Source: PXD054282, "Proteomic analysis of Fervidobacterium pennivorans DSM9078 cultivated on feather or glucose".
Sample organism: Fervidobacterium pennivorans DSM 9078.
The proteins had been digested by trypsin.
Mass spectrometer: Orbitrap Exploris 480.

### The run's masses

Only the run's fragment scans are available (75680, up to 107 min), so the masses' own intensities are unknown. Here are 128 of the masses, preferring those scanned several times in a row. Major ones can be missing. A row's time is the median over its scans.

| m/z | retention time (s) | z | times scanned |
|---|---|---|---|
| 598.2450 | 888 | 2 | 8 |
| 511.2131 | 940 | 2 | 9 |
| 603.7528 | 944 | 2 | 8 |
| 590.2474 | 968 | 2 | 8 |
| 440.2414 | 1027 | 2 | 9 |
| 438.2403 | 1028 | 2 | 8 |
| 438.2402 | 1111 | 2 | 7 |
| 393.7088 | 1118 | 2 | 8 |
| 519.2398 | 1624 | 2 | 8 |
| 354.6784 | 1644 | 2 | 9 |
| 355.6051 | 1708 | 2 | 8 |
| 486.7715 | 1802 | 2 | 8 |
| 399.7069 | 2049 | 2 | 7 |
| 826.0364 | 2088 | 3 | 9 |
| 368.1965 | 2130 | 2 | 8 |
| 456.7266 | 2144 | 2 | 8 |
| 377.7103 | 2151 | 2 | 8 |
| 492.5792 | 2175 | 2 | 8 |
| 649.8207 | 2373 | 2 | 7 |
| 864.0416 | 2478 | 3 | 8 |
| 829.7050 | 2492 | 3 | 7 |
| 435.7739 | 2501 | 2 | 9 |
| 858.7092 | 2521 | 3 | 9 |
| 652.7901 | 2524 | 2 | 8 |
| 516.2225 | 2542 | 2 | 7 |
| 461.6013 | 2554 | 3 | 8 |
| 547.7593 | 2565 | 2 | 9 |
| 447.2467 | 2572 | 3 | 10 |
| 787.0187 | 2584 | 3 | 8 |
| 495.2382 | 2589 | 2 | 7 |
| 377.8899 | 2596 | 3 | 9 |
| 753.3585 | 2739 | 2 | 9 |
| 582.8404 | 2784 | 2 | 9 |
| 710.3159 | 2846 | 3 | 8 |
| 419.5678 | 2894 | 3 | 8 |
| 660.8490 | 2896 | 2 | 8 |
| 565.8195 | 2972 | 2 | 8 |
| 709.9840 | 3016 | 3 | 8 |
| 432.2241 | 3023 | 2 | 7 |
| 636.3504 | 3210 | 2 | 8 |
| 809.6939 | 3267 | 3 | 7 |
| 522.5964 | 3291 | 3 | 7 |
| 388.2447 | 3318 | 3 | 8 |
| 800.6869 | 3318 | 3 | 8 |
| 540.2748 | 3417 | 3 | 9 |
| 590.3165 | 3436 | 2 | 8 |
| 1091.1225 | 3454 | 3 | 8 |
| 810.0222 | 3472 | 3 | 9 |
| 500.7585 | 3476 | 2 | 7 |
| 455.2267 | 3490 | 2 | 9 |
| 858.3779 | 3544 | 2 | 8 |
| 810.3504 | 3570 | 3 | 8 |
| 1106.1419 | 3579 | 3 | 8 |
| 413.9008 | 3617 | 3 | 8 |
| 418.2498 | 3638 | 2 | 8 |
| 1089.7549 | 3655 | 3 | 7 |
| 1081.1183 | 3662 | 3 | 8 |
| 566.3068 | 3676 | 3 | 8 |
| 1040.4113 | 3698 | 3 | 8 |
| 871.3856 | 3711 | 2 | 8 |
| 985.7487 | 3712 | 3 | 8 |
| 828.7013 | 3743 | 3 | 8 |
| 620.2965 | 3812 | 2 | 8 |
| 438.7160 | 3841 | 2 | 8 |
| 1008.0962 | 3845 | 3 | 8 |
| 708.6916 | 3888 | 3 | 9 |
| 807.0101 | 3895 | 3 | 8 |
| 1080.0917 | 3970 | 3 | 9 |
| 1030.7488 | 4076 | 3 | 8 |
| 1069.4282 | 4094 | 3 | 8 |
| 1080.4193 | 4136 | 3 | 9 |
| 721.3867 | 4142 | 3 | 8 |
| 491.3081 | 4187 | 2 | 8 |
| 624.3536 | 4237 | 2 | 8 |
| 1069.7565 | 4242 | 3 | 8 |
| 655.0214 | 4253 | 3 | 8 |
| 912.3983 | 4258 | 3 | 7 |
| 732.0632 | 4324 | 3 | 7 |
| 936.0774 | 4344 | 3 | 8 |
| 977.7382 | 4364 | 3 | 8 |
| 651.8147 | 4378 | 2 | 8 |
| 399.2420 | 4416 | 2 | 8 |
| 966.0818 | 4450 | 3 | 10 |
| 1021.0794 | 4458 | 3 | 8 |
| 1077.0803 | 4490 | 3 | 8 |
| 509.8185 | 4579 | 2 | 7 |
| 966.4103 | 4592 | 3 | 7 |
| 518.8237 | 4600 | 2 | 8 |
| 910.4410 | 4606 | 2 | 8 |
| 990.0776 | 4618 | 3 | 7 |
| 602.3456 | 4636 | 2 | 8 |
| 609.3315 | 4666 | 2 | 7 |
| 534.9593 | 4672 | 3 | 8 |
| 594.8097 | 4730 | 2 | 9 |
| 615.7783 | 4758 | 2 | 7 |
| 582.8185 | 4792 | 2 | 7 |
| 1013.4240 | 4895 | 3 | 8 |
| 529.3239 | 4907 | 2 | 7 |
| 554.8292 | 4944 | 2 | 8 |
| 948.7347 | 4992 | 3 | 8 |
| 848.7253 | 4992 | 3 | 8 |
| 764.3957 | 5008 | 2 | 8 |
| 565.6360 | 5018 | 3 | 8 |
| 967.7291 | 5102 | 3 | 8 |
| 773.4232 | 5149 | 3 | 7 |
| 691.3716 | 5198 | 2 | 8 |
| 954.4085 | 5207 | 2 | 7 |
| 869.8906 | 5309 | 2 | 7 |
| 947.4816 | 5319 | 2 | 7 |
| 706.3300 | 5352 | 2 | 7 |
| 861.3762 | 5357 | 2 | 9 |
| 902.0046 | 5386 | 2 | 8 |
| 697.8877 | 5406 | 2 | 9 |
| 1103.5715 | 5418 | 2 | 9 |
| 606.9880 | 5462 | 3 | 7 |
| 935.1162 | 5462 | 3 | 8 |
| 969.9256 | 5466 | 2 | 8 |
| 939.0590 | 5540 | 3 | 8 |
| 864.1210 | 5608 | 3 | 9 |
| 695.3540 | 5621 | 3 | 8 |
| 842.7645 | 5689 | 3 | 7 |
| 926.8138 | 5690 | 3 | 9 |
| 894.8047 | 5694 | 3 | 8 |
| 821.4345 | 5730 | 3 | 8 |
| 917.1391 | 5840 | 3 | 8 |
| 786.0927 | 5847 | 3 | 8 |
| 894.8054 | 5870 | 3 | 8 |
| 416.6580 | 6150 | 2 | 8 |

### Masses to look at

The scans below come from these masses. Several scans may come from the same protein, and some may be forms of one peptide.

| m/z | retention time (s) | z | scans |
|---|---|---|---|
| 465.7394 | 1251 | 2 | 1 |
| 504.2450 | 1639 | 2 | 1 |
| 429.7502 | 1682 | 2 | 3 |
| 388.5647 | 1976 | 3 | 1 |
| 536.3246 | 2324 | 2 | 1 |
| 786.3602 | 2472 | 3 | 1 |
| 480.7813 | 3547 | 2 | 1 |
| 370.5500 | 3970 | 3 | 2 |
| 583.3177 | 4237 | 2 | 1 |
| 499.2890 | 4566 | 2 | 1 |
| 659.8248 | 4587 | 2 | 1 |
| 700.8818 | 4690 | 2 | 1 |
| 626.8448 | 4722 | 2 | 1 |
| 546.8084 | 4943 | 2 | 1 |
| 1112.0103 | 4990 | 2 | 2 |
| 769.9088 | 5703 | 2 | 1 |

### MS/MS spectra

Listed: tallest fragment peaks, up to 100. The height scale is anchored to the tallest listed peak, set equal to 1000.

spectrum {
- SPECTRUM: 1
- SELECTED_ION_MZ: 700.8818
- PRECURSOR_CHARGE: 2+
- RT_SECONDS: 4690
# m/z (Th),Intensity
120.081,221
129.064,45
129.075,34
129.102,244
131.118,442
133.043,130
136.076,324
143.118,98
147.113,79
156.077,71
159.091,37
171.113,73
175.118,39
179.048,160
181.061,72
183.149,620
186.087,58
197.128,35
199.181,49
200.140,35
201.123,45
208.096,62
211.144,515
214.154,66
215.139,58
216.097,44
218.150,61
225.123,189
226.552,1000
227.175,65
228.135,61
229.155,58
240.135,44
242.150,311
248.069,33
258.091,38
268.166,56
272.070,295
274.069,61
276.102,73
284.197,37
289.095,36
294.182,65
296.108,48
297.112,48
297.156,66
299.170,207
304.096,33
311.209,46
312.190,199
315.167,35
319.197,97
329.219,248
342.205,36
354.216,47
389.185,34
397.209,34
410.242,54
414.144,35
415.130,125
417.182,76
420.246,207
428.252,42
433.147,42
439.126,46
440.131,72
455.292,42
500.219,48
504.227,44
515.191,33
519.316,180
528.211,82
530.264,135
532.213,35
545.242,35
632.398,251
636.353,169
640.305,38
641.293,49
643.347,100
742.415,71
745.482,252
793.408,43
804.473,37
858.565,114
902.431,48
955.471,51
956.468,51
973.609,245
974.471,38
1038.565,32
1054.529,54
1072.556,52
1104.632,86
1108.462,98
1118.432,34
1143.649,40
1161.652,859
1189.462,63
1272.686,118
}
Fragment annotation: nothing assigned
Putative peptide: none found

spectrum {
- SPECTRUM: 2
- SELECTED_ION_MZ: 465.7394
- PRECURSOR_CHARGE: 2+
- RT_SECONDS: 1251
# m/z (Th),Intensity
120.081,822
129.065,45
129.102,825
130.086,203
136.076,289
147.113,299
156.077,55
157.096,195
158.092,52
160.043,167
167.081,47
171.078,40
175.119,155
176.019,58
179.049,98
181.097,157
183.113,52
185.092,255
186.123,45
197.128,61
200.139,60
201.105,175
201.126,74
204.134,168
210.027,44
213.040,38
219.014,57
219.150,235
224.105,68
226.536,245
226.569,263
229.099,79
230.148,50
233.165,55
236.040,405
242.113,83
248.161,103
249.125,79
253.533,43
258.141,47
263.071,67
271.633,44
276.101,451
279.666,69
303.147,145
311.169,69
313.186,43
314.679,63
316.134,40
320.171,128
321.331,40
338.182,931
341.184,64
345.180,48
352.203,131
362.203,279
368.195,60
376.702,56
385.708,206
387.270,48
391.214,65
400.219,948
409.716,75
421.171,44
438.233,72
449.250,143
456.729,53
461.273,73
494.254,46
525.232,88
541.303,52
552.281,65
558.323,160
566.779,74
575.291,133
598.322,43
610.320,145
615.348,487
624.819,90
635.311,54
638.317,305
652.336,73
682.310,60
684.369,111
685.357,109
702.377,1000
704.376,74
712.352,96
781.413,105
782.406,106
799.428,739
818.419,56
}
Fragment annotation:
y1 +K: 147.113
y2 +T: 248.161
y3 +N: 362.203
y4 +V: 461.273
y5 +P: 558.323
y5 2+: 279.666
y6 +G: 615.348
y7 +S: 702.377
y8 +P: 799.428
y8 2+: 400.219
b2 +MP: 229.099
b3 +S: 316.134
y1-H2O: 129.102
y1-NH3: 130.086
y2-H2O: 230.148
y3-NH3: 345.180
y5-NH3: 541.303
y6-NH3: 598.322
y7-H2O: 684.369
y7-NH3: 685.357
y8-H2O: 781.413
y8-NH3: 782.406
y8-H2O 2+: 391.214
a2: 201.105
precursor-H2O 2+: 456.729
int(PSG-H2O): 224.105
int(PSG): 242.113
int(PVN): 311.169
int(SGPV): 341.184
int(GPVN): 368.195
int(PSGPV): 438.233
int(PSGPVN): 552.281
Putative peptide: MPSGPVNTK
Chance of being right: 99%
Not ruled out: nothing close

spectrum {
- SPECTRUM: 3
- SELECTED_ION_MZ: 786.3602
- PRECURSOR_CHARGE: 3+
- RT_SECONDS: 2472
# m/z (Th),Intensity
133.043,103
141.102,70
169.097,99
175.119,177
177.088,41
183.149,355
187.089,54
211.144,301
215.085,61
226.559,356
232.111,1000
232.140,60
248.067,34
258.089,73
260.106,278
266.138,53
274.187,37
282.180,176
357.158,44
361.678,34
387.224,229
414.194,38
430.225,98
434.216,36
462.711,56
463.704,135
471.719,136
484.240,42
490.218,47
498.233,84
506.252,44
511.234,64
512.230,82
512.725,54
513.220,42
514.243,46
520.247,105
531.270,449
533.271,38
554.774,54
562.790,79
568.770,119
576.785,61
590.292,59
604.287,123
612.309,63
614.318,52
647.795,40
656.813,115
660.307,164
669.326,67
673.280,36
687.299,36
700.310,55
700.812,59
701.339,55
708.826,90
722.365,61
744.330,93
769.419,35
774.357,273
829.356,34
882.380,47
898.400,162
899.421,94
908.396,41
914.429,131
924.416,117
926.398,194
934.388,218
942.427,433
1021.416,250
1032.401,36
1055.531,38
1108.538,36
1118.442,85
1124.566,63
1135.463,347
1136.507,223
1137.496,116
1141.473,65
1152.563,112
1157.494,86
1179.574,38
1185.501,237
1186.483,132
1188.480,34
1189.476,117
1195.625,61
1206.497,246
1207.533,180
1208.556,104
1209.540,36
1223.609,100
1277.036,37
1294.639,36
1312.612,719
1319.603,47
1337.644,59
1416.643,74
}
Fragment annotation: nothing assigned
Putative peptide: no peptide assigned

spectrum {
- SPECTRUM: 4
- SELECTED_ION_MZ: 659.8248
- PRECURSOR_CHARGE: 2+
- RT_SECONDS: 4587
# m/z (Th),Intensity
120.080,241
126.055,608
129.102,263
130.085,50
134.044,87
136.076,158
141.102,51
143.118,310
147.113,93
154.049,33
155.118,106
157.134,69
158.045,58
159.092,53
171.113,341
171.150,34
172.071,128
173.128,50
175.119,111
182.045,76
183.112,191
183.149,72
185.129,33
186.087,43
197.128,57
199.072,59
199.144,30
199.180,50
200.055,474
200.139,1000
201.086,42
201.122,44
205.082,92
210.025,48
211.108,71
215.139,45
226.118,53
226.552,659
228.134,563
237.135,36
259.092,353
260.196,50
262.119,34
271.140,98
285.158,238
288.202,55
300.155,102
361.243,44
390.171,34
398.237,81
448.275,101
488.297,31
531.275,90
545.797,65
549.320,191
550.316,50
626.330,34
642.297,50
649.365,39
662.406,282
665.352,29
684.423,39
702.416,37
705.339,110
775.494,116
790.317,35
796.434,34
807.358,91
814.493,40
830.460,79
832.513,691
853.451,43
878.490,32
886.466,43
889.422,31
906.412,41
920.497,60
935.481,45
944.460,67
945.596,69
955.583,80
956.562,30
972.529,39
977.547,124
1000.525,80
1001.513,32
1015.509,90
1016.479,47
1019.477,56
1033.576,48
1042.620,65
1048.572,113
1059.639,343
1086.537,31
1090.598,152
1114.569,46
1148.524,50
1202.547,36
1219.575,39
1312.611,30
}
Fragment annotation:
y1 +D: 134.044
y2 +A: 205.082
y8: 906.412
y10 +EI: 1148.524
y11 +A: 1219.575
b2 +VA: 171.113
b3 +E: 300.155
b6 +IVH: 649.365
b7 +F: 796.434
b8 +G: 853.451
b9 +F: 1000.525
b10 +N: 1114.569
y7-NH3: 790.317
y11-NH3: 1202.547
a2: 143.118
a9: 972.529
imm F: 120.080
Putative peptide: VAEIVHFGFNAD
Chance of being right: 90%
Not ruled out: nothing close

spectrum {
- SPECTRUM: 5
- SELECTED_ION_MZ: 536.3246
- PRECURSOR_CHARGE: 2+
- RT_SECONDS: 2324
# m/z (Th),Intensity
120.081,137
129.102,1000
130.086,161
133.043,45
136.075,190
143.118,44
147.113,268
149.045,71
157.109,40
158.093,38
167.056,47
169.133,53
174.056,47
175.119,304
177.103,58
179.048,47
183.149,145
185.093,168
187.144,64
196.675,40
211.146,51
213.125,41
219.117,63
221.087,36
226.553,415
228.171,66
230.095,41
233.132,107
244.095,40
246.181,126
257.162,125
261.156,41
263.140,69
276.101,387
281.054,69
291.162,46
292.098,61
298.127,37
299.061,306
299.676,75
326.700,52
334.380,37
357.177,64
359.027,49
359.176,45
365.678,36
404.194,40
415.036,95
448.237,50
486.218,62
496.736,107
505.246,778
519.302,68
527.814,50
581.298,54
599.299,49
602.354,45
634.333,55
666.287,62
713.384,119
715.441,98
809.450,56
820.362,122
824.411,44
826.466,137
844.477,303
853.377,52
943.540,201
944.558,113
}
Fragment annotation:
y1 +K: 147.113
y2 +V: 246.181
y5 +NEL: 602.354
y6 +L: 715.441
y7 +E: 844.477
y8 +V: 943.540
b2 +KV: 228.171
b6: 713.384
b7 +L: 826.466
y1-H2O: 129.102
y1-NH3: 130.086
b2-NH3: 211.146
b7-NH3: 809.450
precursor-NH3 2+: 527.814
int(ELN): 357.177
int(ELNE): 486.218
Putative peptide: KVELNELVK
Chance of being right: 99%
Not ruled out: nothing close

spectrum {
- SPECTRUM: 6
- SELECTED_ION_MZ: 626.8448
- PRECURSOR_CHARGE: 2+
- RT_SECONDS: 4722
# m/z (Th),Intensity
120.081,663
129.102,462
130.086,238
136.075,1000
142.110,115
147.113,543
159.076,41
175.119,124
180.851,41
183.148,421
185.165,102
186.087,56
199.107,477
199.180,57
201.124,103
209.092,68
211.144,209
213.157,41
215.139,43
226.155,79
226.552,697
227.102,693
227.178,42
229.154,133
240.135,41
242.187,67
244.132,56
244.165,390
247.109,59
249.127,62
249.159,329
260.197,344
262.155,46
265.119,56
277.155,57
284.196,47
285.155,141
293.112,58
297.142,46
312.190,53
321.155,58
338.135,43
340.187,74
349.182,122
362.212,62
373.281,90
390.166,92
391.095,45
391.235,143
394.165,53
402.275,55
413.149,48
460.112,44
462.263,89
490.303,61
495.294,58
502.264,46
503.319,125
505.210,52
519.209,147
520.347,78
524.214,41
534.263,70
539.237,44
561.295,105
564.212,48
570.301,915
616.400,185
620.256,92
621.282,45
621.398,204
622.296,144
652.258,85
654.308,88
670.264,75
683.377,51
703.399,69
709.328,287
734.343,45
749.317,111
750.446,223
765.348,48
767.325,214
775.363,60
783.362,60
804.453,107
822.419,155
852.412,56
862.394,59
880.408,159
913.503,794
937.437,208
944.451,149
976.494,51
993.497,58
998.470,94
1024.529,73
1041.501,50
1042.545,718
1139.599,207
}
Fragment annotation:
y1 +K: 147.113
y2 +L: 260.197
y3 +I: 373.281
y4 +F: 520.347
y5 +T: 621.398
y6 +E: 750.446
y7 +Y: 913.503
y8 +E: 1042.545
y9 +P: 1139.599
y9 2+: 570.301
b2 +LP: 211.144
b3 +E: 340.187
b7: 880.408
b8 +I: 993.497
y1-H2O: 129.102
y1-NH3: 130.086
y2-H2O: 242.187
y4-NH3: 503.319
y8-H2O: 1024.529
y9-H2O 2+: 561.295
b7-H2O: 862.394
a2: 183.148
a3: 312.190
a7: 852.412
int(PE-CO): 199.107
int(PE-H2O): 209.092
int(PE): 227.102
int(EY-CO): 265.119
int(EY): 293.112
int(PEY): 390.166
int(PEYE): 519.209
int(PEYET): 620.256
int(PEYETF): 767.325
imm F: 120.081
imm Y: 136.075
Putative peptide: LPEYETFILK
Chance of being right: 99%
Not ruled out: nothing close

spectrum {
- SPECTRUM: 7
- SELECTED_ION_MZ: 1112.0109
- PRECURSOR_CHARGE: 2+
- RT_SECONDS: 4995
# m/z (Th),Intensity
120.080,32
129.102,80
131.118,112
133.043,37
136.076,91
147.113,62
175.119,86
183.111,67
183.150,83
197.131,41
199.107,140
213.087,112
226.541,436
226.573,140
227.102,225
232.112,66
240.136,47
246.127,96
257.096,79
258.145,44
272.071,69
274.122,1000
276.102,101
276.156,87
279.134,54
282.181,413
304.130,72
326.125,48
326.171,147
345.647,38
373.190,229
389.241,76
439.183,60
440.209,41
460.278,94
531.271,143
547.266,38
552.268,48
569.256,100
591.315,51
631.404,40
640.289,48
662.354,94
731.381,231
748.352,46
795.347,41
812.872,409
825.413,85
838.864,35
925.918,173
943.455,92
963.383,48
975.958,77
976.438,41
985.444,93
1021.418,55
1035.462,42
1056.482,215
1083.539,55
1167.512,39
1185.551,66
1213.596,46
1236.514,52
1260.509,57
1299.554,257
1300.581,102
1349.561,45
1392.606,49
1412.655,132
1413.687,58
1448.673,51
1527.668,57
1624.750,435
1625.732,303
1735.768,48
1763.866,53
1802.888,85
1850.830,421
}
Fragment annotation:
y1 +K: 147.113
y2 +E: 276.156
y3 +I: 389.241
y4 +A: 460.278
y5 +M: 591.315
y6 +A: 662.354
y7 +Y: 825.413
y8 +C(cam): 985.444
y9 +A: 1056.482
y11 +NE: 1299.554
y12 +I: 1412.655
y13 +D: 1527.668
y14 +P: 1624.750
y14 2+: 812.872
y16 +PE: 1850.830
y16 2+: 925.918
b2 +IC(cam): 274.122
b3 +V: 373.190
y1-H2O: 129.102
y2-H2O: 258.145
y10-H2O: 1167.512
y15-H2O: 1735.768
a2: 246.127
int(PE-CO): 199.107
int(PD): 213.087
int(PE): 227.102
int(VPE): 326.171
int(PEPD): 439.183
int(PEPDI): 552.268
int(PDINE): 569.256
int(PDINEA): 640.289
imm C(cam): 133.043
imm Y: 136.076
Putative peptide: IC(cam)VPEPDINEAC(cam)YAMAIEK
Chance of being right: 99%
Not ruled out: nothing close

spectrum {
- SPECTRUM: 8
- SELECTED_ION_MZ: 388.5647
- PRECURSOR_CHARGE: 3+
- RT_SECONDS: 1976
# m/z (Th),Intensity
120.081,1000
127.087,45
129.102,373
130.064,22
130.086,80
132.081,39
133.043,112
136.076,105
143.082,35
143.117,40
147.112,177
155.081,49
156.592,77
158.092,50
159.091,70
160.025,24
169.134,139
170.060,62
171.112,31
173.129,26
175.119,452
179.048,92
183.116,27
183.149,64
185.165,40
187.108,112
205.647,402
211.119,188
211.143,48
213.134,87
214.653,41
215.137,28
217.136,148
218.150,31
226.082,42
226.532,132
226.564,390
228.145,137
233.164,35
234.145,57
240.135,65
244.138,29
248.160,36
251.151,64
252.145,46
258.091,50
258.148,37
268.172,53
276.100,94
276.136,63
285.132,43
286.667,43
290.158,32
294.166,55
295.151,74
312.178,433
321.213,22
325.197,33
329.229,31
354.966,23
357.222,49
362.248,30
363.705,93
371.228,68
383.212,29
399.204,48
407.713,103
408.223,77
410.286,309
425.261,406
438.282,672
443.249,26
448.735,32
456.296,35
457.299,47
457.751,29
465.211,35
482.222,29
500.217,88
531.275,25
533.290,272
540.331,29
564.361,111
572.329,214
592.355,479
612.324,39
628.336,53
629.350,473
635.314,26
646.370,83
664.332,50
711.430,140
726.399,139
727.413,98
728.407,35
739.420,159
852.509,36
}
Fragment annotation:
y1 +R: 175.119
y2 +H: 312.178
y2 2+: 156.592
y3 +L: 425.261
y3 2+: 213.134
y4 +F: 572.329
y4 2+: 286.667
y5 +G: 629.350
y6 +P: 726.399
y6 2+: 363.705
b2 +AR: 228.145
b3 +P: 325.197
b4 +L: 438.282
b5 2+ +P: 268.172
b6 +G: 592.355
b7 +F: 739.420
b8 +L: 852.509
y1-NH3: 158.092
y2-H2O: 294.166
y2-NH3: 295.151
y5-NH3: 612.324
b2-NH3: 211.119
a4: 410.286
a6: 564.361
a7: 711.430
int(PG-CO): 127.087
int(PG): 155.081
int(PL-CO): 183.149
int(PL): 211.143
int(LH): 251.151
imm F: 120.081
Putative peptide: ARPLPGFLHR
Chance of being right: 99%
Not ruled out: nothing close

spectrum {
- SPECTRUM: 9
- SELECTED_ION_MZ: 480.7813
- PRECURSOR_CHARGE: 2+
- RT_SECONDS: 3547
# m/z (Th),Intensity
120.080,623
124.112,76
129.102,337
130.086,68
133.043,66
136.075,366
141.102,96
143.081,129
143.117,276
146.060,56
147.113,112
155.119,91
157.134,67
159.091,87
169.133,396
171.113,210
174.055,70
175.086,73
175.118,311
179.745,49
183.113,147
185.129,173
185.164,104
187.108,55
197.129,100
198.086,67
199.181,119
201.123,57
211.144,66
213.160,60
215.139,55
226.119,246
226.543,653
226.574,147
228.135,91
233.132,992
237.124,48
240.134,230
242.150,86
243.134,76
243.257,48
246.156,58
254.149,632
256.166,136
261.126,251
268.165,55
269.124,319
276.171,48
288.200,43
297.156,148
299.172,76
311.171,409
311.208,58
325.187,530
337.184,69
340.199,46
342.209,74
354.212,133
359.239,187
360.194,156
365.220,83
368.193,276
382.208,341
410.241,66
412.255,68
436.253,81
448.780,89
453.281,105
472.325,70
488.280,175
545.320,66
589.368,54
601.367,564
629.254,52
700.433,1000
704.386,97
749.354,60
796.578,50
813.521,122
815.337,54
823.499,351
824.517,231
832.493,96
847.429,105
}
Fragment annotation:
y1 +R: 175.118
y2 +A: 246.156
y3 +L: 359.239
y4 +E: 488.280
y5 +L: 601.367
y6 +V: 700.433
y7 +I: 813.521
b2 +M(ox)I: 261.126
b3 +V: 360.194
y3-NH3: 342.209
b2-CH4SO: 197.129
a2: 233.132
precursor-CH4SO 2+: 448.780
Putative peptide: M(ox)IVLELAR
Chance of being right: 99%
Not ruled out: nothing close

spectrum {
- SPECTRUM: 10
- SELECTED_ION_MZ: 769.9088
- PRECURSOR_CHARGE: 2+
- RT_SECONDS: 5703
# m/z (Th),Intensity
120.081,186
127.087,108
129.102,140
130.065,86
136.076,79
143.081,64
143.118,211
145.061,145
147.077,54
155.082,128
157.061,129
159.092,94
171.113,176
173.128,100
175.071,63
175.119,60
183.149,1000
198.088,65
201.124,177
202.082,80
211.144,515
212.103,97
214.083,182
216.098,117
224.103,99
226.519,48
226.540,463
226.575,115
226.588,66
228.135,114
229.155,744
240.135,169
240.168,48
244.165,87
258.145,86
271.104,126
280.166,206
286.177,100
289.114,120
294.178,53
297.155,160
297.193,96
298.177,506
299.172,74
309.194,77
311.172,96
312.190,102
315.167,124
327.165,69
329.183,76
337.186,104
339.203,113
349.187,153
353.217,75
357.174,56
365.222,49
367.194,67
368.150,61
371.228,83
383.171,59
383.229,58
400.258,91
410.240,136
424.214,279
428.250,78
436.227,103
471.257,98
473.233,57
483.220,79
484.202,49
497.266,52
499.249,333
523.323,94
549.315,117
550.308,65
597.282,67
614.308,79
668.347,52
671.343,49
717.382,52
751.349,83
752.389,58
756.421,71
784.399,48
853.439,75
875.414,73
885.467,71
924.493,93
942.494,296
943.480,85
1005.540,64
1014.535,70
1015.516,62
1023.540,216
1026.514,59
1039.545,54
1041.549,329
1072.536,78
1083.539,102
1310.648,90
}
Fragment annotation:
y2 +PL: 229.155
y3 +G: 286.177
b3 +IAN: 299.172
b4 +H: 436.227
b5 +L: 549.315
b9: 1026.514
b10 +G: 1083.539
y2-H2O: 211.144
imm F: 120.081
imm W: 159.092
Putative peptide: IANHLWSFGGIGGPL
Chance of being right: 90%
Not ruled out: nothing close

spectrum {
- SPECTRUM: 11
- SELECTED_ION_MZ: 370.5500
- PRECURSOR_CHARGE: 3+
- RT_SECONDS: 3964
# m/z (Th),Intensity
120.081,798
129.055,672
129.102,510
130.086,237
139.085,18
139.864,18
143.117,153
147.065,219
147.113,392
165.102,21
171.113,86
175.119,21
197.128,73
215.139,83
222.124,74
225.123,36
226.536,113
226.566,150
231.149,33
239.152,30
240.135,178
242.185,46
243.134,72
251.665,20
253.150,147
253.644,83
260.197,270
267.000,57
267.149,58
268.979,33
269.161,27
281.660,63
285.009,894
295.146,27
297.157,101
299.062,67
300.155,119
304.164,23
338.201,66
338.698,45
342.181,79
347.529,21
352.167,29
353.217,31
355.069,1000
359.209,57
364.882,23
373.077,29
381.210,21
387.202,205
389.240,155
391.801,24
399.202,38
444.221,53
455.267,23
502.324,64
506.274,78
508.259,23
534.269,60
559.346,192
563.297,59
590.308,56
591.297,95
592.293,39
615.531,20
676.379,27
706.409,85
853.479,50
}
Fragment annotation:
y1 +K: 147.113
y2 +L: 260.197
y3 +E: 389.240
y4 +I: 502.324
y4 2+: 251.665
y5 +G: 559.346
y6 +F: 706.409
y7 +F: 853.479
y1-H2O: 129.102
y1-NH3: 130.086
y2-H2O: 242.185
b2-H2O: 239.152
b2-NH3: 240.135
b2-H2O 2+: 120.081
b3-NH3: 387.202
b4-NH3: 534.269
b4-H2O 2+: 267.149
b5-H2O: 590.308
b5-NH3: 591.297
int(GIE): 300.155
int(FFG): 352.167
Putative peptide: QKFFGIELK
Chance of being right: 99%
Not ruled out: nothing close

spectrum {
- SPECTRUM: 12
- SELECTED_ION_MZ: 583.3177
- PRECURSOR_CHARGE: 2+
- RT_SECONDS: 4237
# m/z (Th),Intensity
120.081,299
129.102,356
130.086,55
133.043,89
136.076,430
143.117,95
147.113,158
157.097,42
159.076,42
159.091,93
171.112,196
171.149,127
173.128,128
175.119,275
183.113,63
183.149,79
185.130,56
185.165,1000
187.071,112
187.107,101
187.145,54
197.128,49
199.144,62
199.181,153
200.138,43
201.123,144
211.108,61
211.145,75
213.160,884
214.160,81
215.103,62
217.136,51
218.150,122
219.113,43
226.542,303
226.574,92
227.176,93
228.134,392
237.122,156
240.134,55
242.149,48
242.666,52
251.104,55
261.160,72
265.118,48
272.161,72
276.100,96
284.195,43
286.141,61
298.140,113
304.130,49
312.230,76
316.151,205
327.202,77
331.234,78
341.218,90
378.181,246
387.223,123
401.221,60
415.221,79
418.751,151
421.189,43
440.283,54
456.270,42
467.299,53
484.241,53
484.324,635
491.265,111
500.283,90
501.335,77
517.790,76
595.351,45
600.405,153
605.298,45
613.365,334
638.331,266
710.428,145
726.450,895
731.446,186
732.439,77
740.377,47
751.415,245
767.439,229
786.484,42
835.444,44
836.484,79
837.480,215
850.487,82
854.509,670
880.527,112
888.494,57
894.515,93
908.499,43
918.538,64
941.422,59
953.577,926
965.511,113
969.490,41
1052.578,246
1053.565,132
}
Fragment annotation:
y1 +K: 147.113
y2 +A: 218.150
y3 +C(cam): 378.181
y4 +I: 491.265
y5 +F: 638.331
y6 +I: 751.415
y7 +V: 850.487
y8 +D: 965.511
b2 +LS: 201.123
b3 +D: 316.151
b4 +V: 415.221
y1-H2O: 129.102
y1-NH3: 130.086
y2-H2O: 200.138
b2-H2O: 183.113
b3-H2O: 298.140
a2: 173.128
a4: 387.223
imm F: 120.081
imm C(cam): 133.043
Putative peptide: LSDVIFIC(cam)AK
Chance of being right: 99%
Not ruled out: nothing close
Likely co-fragmented peptide: IGTYMVAVLAK (2+, m/z 583.34): b2 171.112, b3 272.161, y3 331.234, y6 600.405, y7 731.446, b8 835.444, y8 894.515, y10 1052.578

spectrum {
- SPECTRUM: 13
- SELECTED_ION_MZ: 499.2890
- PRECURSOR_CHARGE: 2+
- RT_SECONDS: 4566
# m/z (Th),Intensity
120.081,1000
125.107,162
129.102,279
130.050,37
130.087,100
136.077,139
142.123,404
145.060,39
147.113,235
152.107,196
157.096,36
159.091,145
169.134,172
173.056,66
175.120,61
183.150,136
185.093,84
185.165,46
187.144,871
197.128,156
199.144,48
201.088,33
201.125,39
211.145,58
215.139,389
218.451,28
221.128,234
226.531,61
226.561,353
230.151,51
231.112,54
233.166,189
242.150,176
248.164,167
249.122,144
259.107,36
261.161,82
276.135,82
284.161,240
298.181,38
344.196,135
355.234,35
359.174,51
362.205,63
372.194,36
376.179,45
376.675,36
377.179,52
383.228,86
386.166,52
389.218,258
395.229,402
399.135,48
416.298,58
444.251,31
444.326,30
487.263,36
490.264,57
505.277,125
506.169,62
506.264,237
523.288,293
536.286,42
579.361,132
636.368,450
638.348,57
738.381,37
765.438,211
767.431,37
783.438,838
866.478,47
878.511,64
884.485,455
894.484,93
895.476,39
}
Fragment annotation:
y1 +K: 147.113
y2 +T: 248.164
y3 +F: 395.229
y4 +Q: 523.288
y5 +L: 636.368
y6 +F: 783.438
y7 +T: 884.485
b2 +LT: 215.139
b3 +F: 362.205
y1-H2O: 129.102
y1-NH3: 130.087
y2-H2O: 230.151
y4-H2O: 505.277
y4-NH3: 506.264
y6-H2O: 765.438
y7-H2O: 866.478
b2-H2O: 197.128
b3-H2O: 344.196
a2: 187.144
int(TF-CO): 221.128
int(TF-H2O): 231.112
int(FL-CO): 233.166
int(LQ): 242.150
int(TF): 249.122
int(FL): 261.161
int(QF): 276.135
int(QFT): 377.179
int(FLQ): 389.218
int(TFLQ): 490.264
int(FLQF): 536.286
imm F: 120.081
Putative peptide: LTFLQFTK
Chance of being right: 99%
Not ruled out: nothing close

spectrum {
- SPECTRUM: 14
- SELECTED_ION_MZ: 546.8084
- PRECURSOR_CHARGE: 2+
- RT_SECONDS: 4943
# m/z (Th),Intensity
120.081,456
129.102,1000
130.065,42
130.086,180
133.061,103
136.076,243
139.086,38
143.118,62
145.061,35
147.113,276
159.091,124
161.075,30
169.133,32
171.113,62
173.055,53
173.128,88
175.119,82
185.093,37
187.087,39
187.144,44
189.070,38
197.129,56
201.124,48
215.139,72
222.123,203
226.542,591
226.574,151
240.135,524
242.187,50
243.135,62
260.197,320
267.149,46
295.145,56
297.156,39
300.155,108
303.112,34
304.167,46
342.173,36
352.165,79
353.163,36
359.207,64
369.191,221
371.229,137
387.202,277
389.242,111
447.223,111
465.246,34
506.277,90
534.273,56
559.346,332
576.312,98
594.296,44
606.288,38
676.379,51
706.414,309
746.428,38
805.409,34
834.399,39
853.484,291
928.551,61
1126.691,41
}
Against scan 11, this peptide measures about 17.03 Da lighter. Recurring here: that scan's y1, y2, y3, y5, y6 and y7.
Fragment annotation:
y1 +K: 147.113
y2 +L: 260.197
y3 +E: 389.242
y5 +GI: 559.346
y6 +F: 706.414
y7 +F: 853.484
b2 +(pyro)-QK: 240.135
b3 +F: 387.202
b4 +F: 534.273
y1-H2O: 129.102
y1-NH3: 130.086
y2-H2O: 242.187
y3-H2O: 371.229
b2-H2O: 222.123
b3-H2O: 369.191
b8-NH3 2+: 465.246
a3: 359.207
a4: 506.277
int(GI-CO): 143.118
int(GI): 171.113
int(IE-CO): 215.139
int(IE): 243.135
int(FF-CO): 267.149
int(FF): 295.145
int(GIE): 300.155
int(FFG): 352.165
int(FGIE): 447.223
imm F: 120.081
Putative peptide: (pyro)-QKFFGIELK
Chance of being right: 99%
Not ruled out: nothing close

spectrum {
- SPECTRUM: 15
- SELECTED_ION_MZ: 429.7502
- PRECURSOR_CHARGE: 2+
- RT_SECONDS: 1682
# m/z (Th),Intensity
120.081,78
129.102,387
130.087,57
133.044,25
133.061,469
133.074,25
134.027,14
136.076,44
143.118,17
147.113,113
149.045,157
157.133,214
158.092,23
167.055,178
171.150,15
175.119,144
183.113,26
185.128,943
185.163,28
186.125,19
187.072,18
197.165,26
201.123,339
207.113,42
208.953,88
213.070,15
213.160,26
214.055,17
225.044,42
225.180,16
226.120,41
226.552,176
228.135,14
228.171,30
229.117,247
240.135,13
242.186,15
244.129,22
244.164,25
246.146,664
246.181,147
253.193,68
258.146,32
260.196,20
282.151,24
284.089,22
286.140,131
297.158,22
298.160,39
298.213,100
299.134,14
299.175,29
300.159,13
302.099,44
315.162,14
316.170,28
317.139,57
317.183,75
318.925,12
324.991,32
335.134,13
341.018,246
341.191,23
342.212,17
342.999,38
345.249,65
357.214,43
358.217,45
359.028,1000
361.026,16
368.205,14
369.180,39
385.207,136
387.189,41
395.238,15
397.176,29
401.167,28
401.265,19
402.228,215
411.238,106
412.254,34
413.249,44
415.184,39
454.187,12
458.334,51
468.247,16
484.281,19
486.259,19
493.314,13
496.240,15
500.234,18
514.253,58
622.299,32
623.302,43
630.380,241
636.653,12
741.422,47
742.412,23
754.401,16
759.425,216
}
Fragment annotation:
y1 +K: 147.113
y2 +V: 246.181
y3 +V: 345.249
y4 +I: 458.334
y6 +GD: 630.380
y7 +E: 759.425
b2 +VE: 229.117
b3 +G: 286.140
b4 +D: 401.167
b5 +I: 514.253
y1-H2O: 129.102
y1-NH3: 130.087
y2-H2O: 228.171
b5-H2O: 496.240
a2: 201.123
a3: 258.146
a5: 486.259
int(EGD-H2O): 284.089
int(EGD): 302.099
int(GDIV): 385.207
int(EGDI): 415.184
Putative peptide: VEGDIVVK
Chance of being right: 99%
Not ruled out: nothing close

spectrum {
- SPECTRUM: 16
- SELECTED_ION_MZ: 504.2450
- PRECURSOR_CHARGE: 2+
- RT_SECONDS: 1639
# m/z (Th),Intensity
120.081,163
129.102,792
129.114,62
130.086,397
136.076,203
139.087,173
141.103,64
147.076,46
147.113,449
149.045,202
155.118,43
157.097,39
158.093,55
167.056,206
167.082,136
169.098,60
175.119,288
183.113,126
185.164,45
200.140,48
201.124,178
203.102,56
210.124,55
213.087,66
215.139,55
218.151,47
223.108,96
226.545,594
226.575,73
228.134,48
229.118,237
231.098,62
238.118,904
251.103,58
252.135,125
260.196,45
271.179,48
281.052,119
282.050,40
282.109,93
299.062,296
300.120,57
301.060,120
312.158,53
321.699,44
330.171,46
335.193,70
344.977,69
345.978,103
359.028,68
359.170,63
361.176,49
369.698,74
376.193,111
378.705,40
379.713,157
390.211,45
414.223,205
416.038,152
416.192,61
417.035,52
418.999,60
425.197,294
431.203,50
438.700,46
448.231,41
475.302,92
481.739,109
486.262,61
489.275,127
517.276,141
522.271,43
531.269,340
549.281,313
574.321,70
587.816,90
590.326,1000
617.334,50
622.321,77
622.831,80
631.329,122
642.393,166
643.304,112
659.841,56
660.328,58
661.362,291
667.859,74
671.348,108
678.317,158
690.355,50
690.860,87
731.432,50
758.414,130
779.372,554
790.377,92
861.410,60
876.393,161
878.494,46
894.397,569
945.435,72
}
Fragment annotation:
y1 +R: 175.119
y3 +C(cam)L: 448.231
y4 +T: 549.281
y5 +E: 678.317
y6 +T: 779.372
y7 +D: 894.397
b2 +ID: 229.118
y1-NH3: 158.093
y2-NH3: 271.179
y3-NH3: 431.203
y4-H2O: 531.269
y7-H2O: 876.393
y7-H2O 2+: 438.700
b3-H2O: 312.158
a2: 201.124
imm R: 129.114
Putative peptide: IDTETC(cam)LR
Chance of being right: 99%
Not ruled out: nothing close

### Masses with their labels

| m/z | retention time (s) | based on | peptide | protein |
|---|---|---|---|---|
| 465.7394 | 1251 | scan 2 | MPSGPVNTK | NADH:ubiquinone oxidoreductase 49 kD subunit 7 (H9UEW5) |
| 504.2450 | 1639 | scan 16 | IDTETC(cam)LR | NADH:ubiquinone oxidoreductase 49 kD subunit 7 (H9UEW5) |
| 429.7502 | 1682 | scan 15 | VEGDIVVK | NADH:ubiquinone oxidoreductase 49 kD subunit 7 (H9UEW5) |
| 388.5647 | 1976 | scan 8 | ARPLPGFLHR | NADH:ubiquinone oxidoreductase 49 kD subunit 7 (H9UEW5) |
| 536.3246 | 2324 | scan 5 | KVELNELVK | Lactate dehydrogenase-like oxidoreductase (H9U9U5) |
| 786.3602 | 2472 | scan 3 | unknown | - |
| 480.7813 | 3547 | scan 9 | M(ox)IVLELAR | NADH:ubiquinone oxidoreductase 49 kD subunit 7 (H9UEW5) |
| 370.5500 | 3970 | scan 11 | QKFFGIELK | Lactate dehydrogenase-like oxidoreductase (H9U9U5) |
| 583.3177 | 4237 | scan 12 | LSDVIFIC(cam)AK | Lactate dehydrogenase-like oxidoreductase (H9U9U5) |
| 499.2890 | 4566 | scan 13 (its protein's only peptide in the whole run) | LTFLQFTK | Na+/H+ antiporter NhaD-like permease (H9UBJ2) (rests on one peptide) |
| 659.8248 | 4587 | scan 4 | VAEIVHFGFNAD | Lactate dehydrogenase-like oxidoreductase (H9U9U5) |
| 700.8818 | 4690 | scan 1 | unknown | - |
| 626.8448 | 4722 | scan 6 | LPEYETFILK | NADH:ubiquinone oxidoreductase 49 kD subunit 7 (H9UEW5) |
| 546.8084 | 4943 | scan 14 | (pyro)-QKFFGIELK | Lactate dehydrogenase-like oxidoreductase (H9U9U5) |
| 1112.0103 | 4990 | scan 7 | IC(cam)VPEPDINEAC(cam)YAMAIEK | NADH:ubiquinone oxidoreductase 49 kD subunit 7 (H9UEW5) |
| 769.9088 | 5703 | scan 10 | IANHLWSFGGIGGPL | NADH:ubiquinone oxidoreductase 49 kD subunit 7 (H9UEW5) |

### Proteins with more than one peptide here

- Scans 2, 6, 7, 8, 9, 10, 15 and 16: 8 peptides of NADH:ubiquinone oxidoreductase 49 kD subunit 7 (Ferpe_2011, H9UEW5). These scans cover residues 25-42, 63-81, 96-118, 179-188, 202-209 and 275-283 of its 367 residues.
- Scans 4, 5, 11, 12 and 14: 4 peptides of Lactate dehydrogenase-like oxidoreductase (Ferpe_0133, H9U9U5). These scans cover residues 141-149, 165-176 and 196-214 of its 339 residues.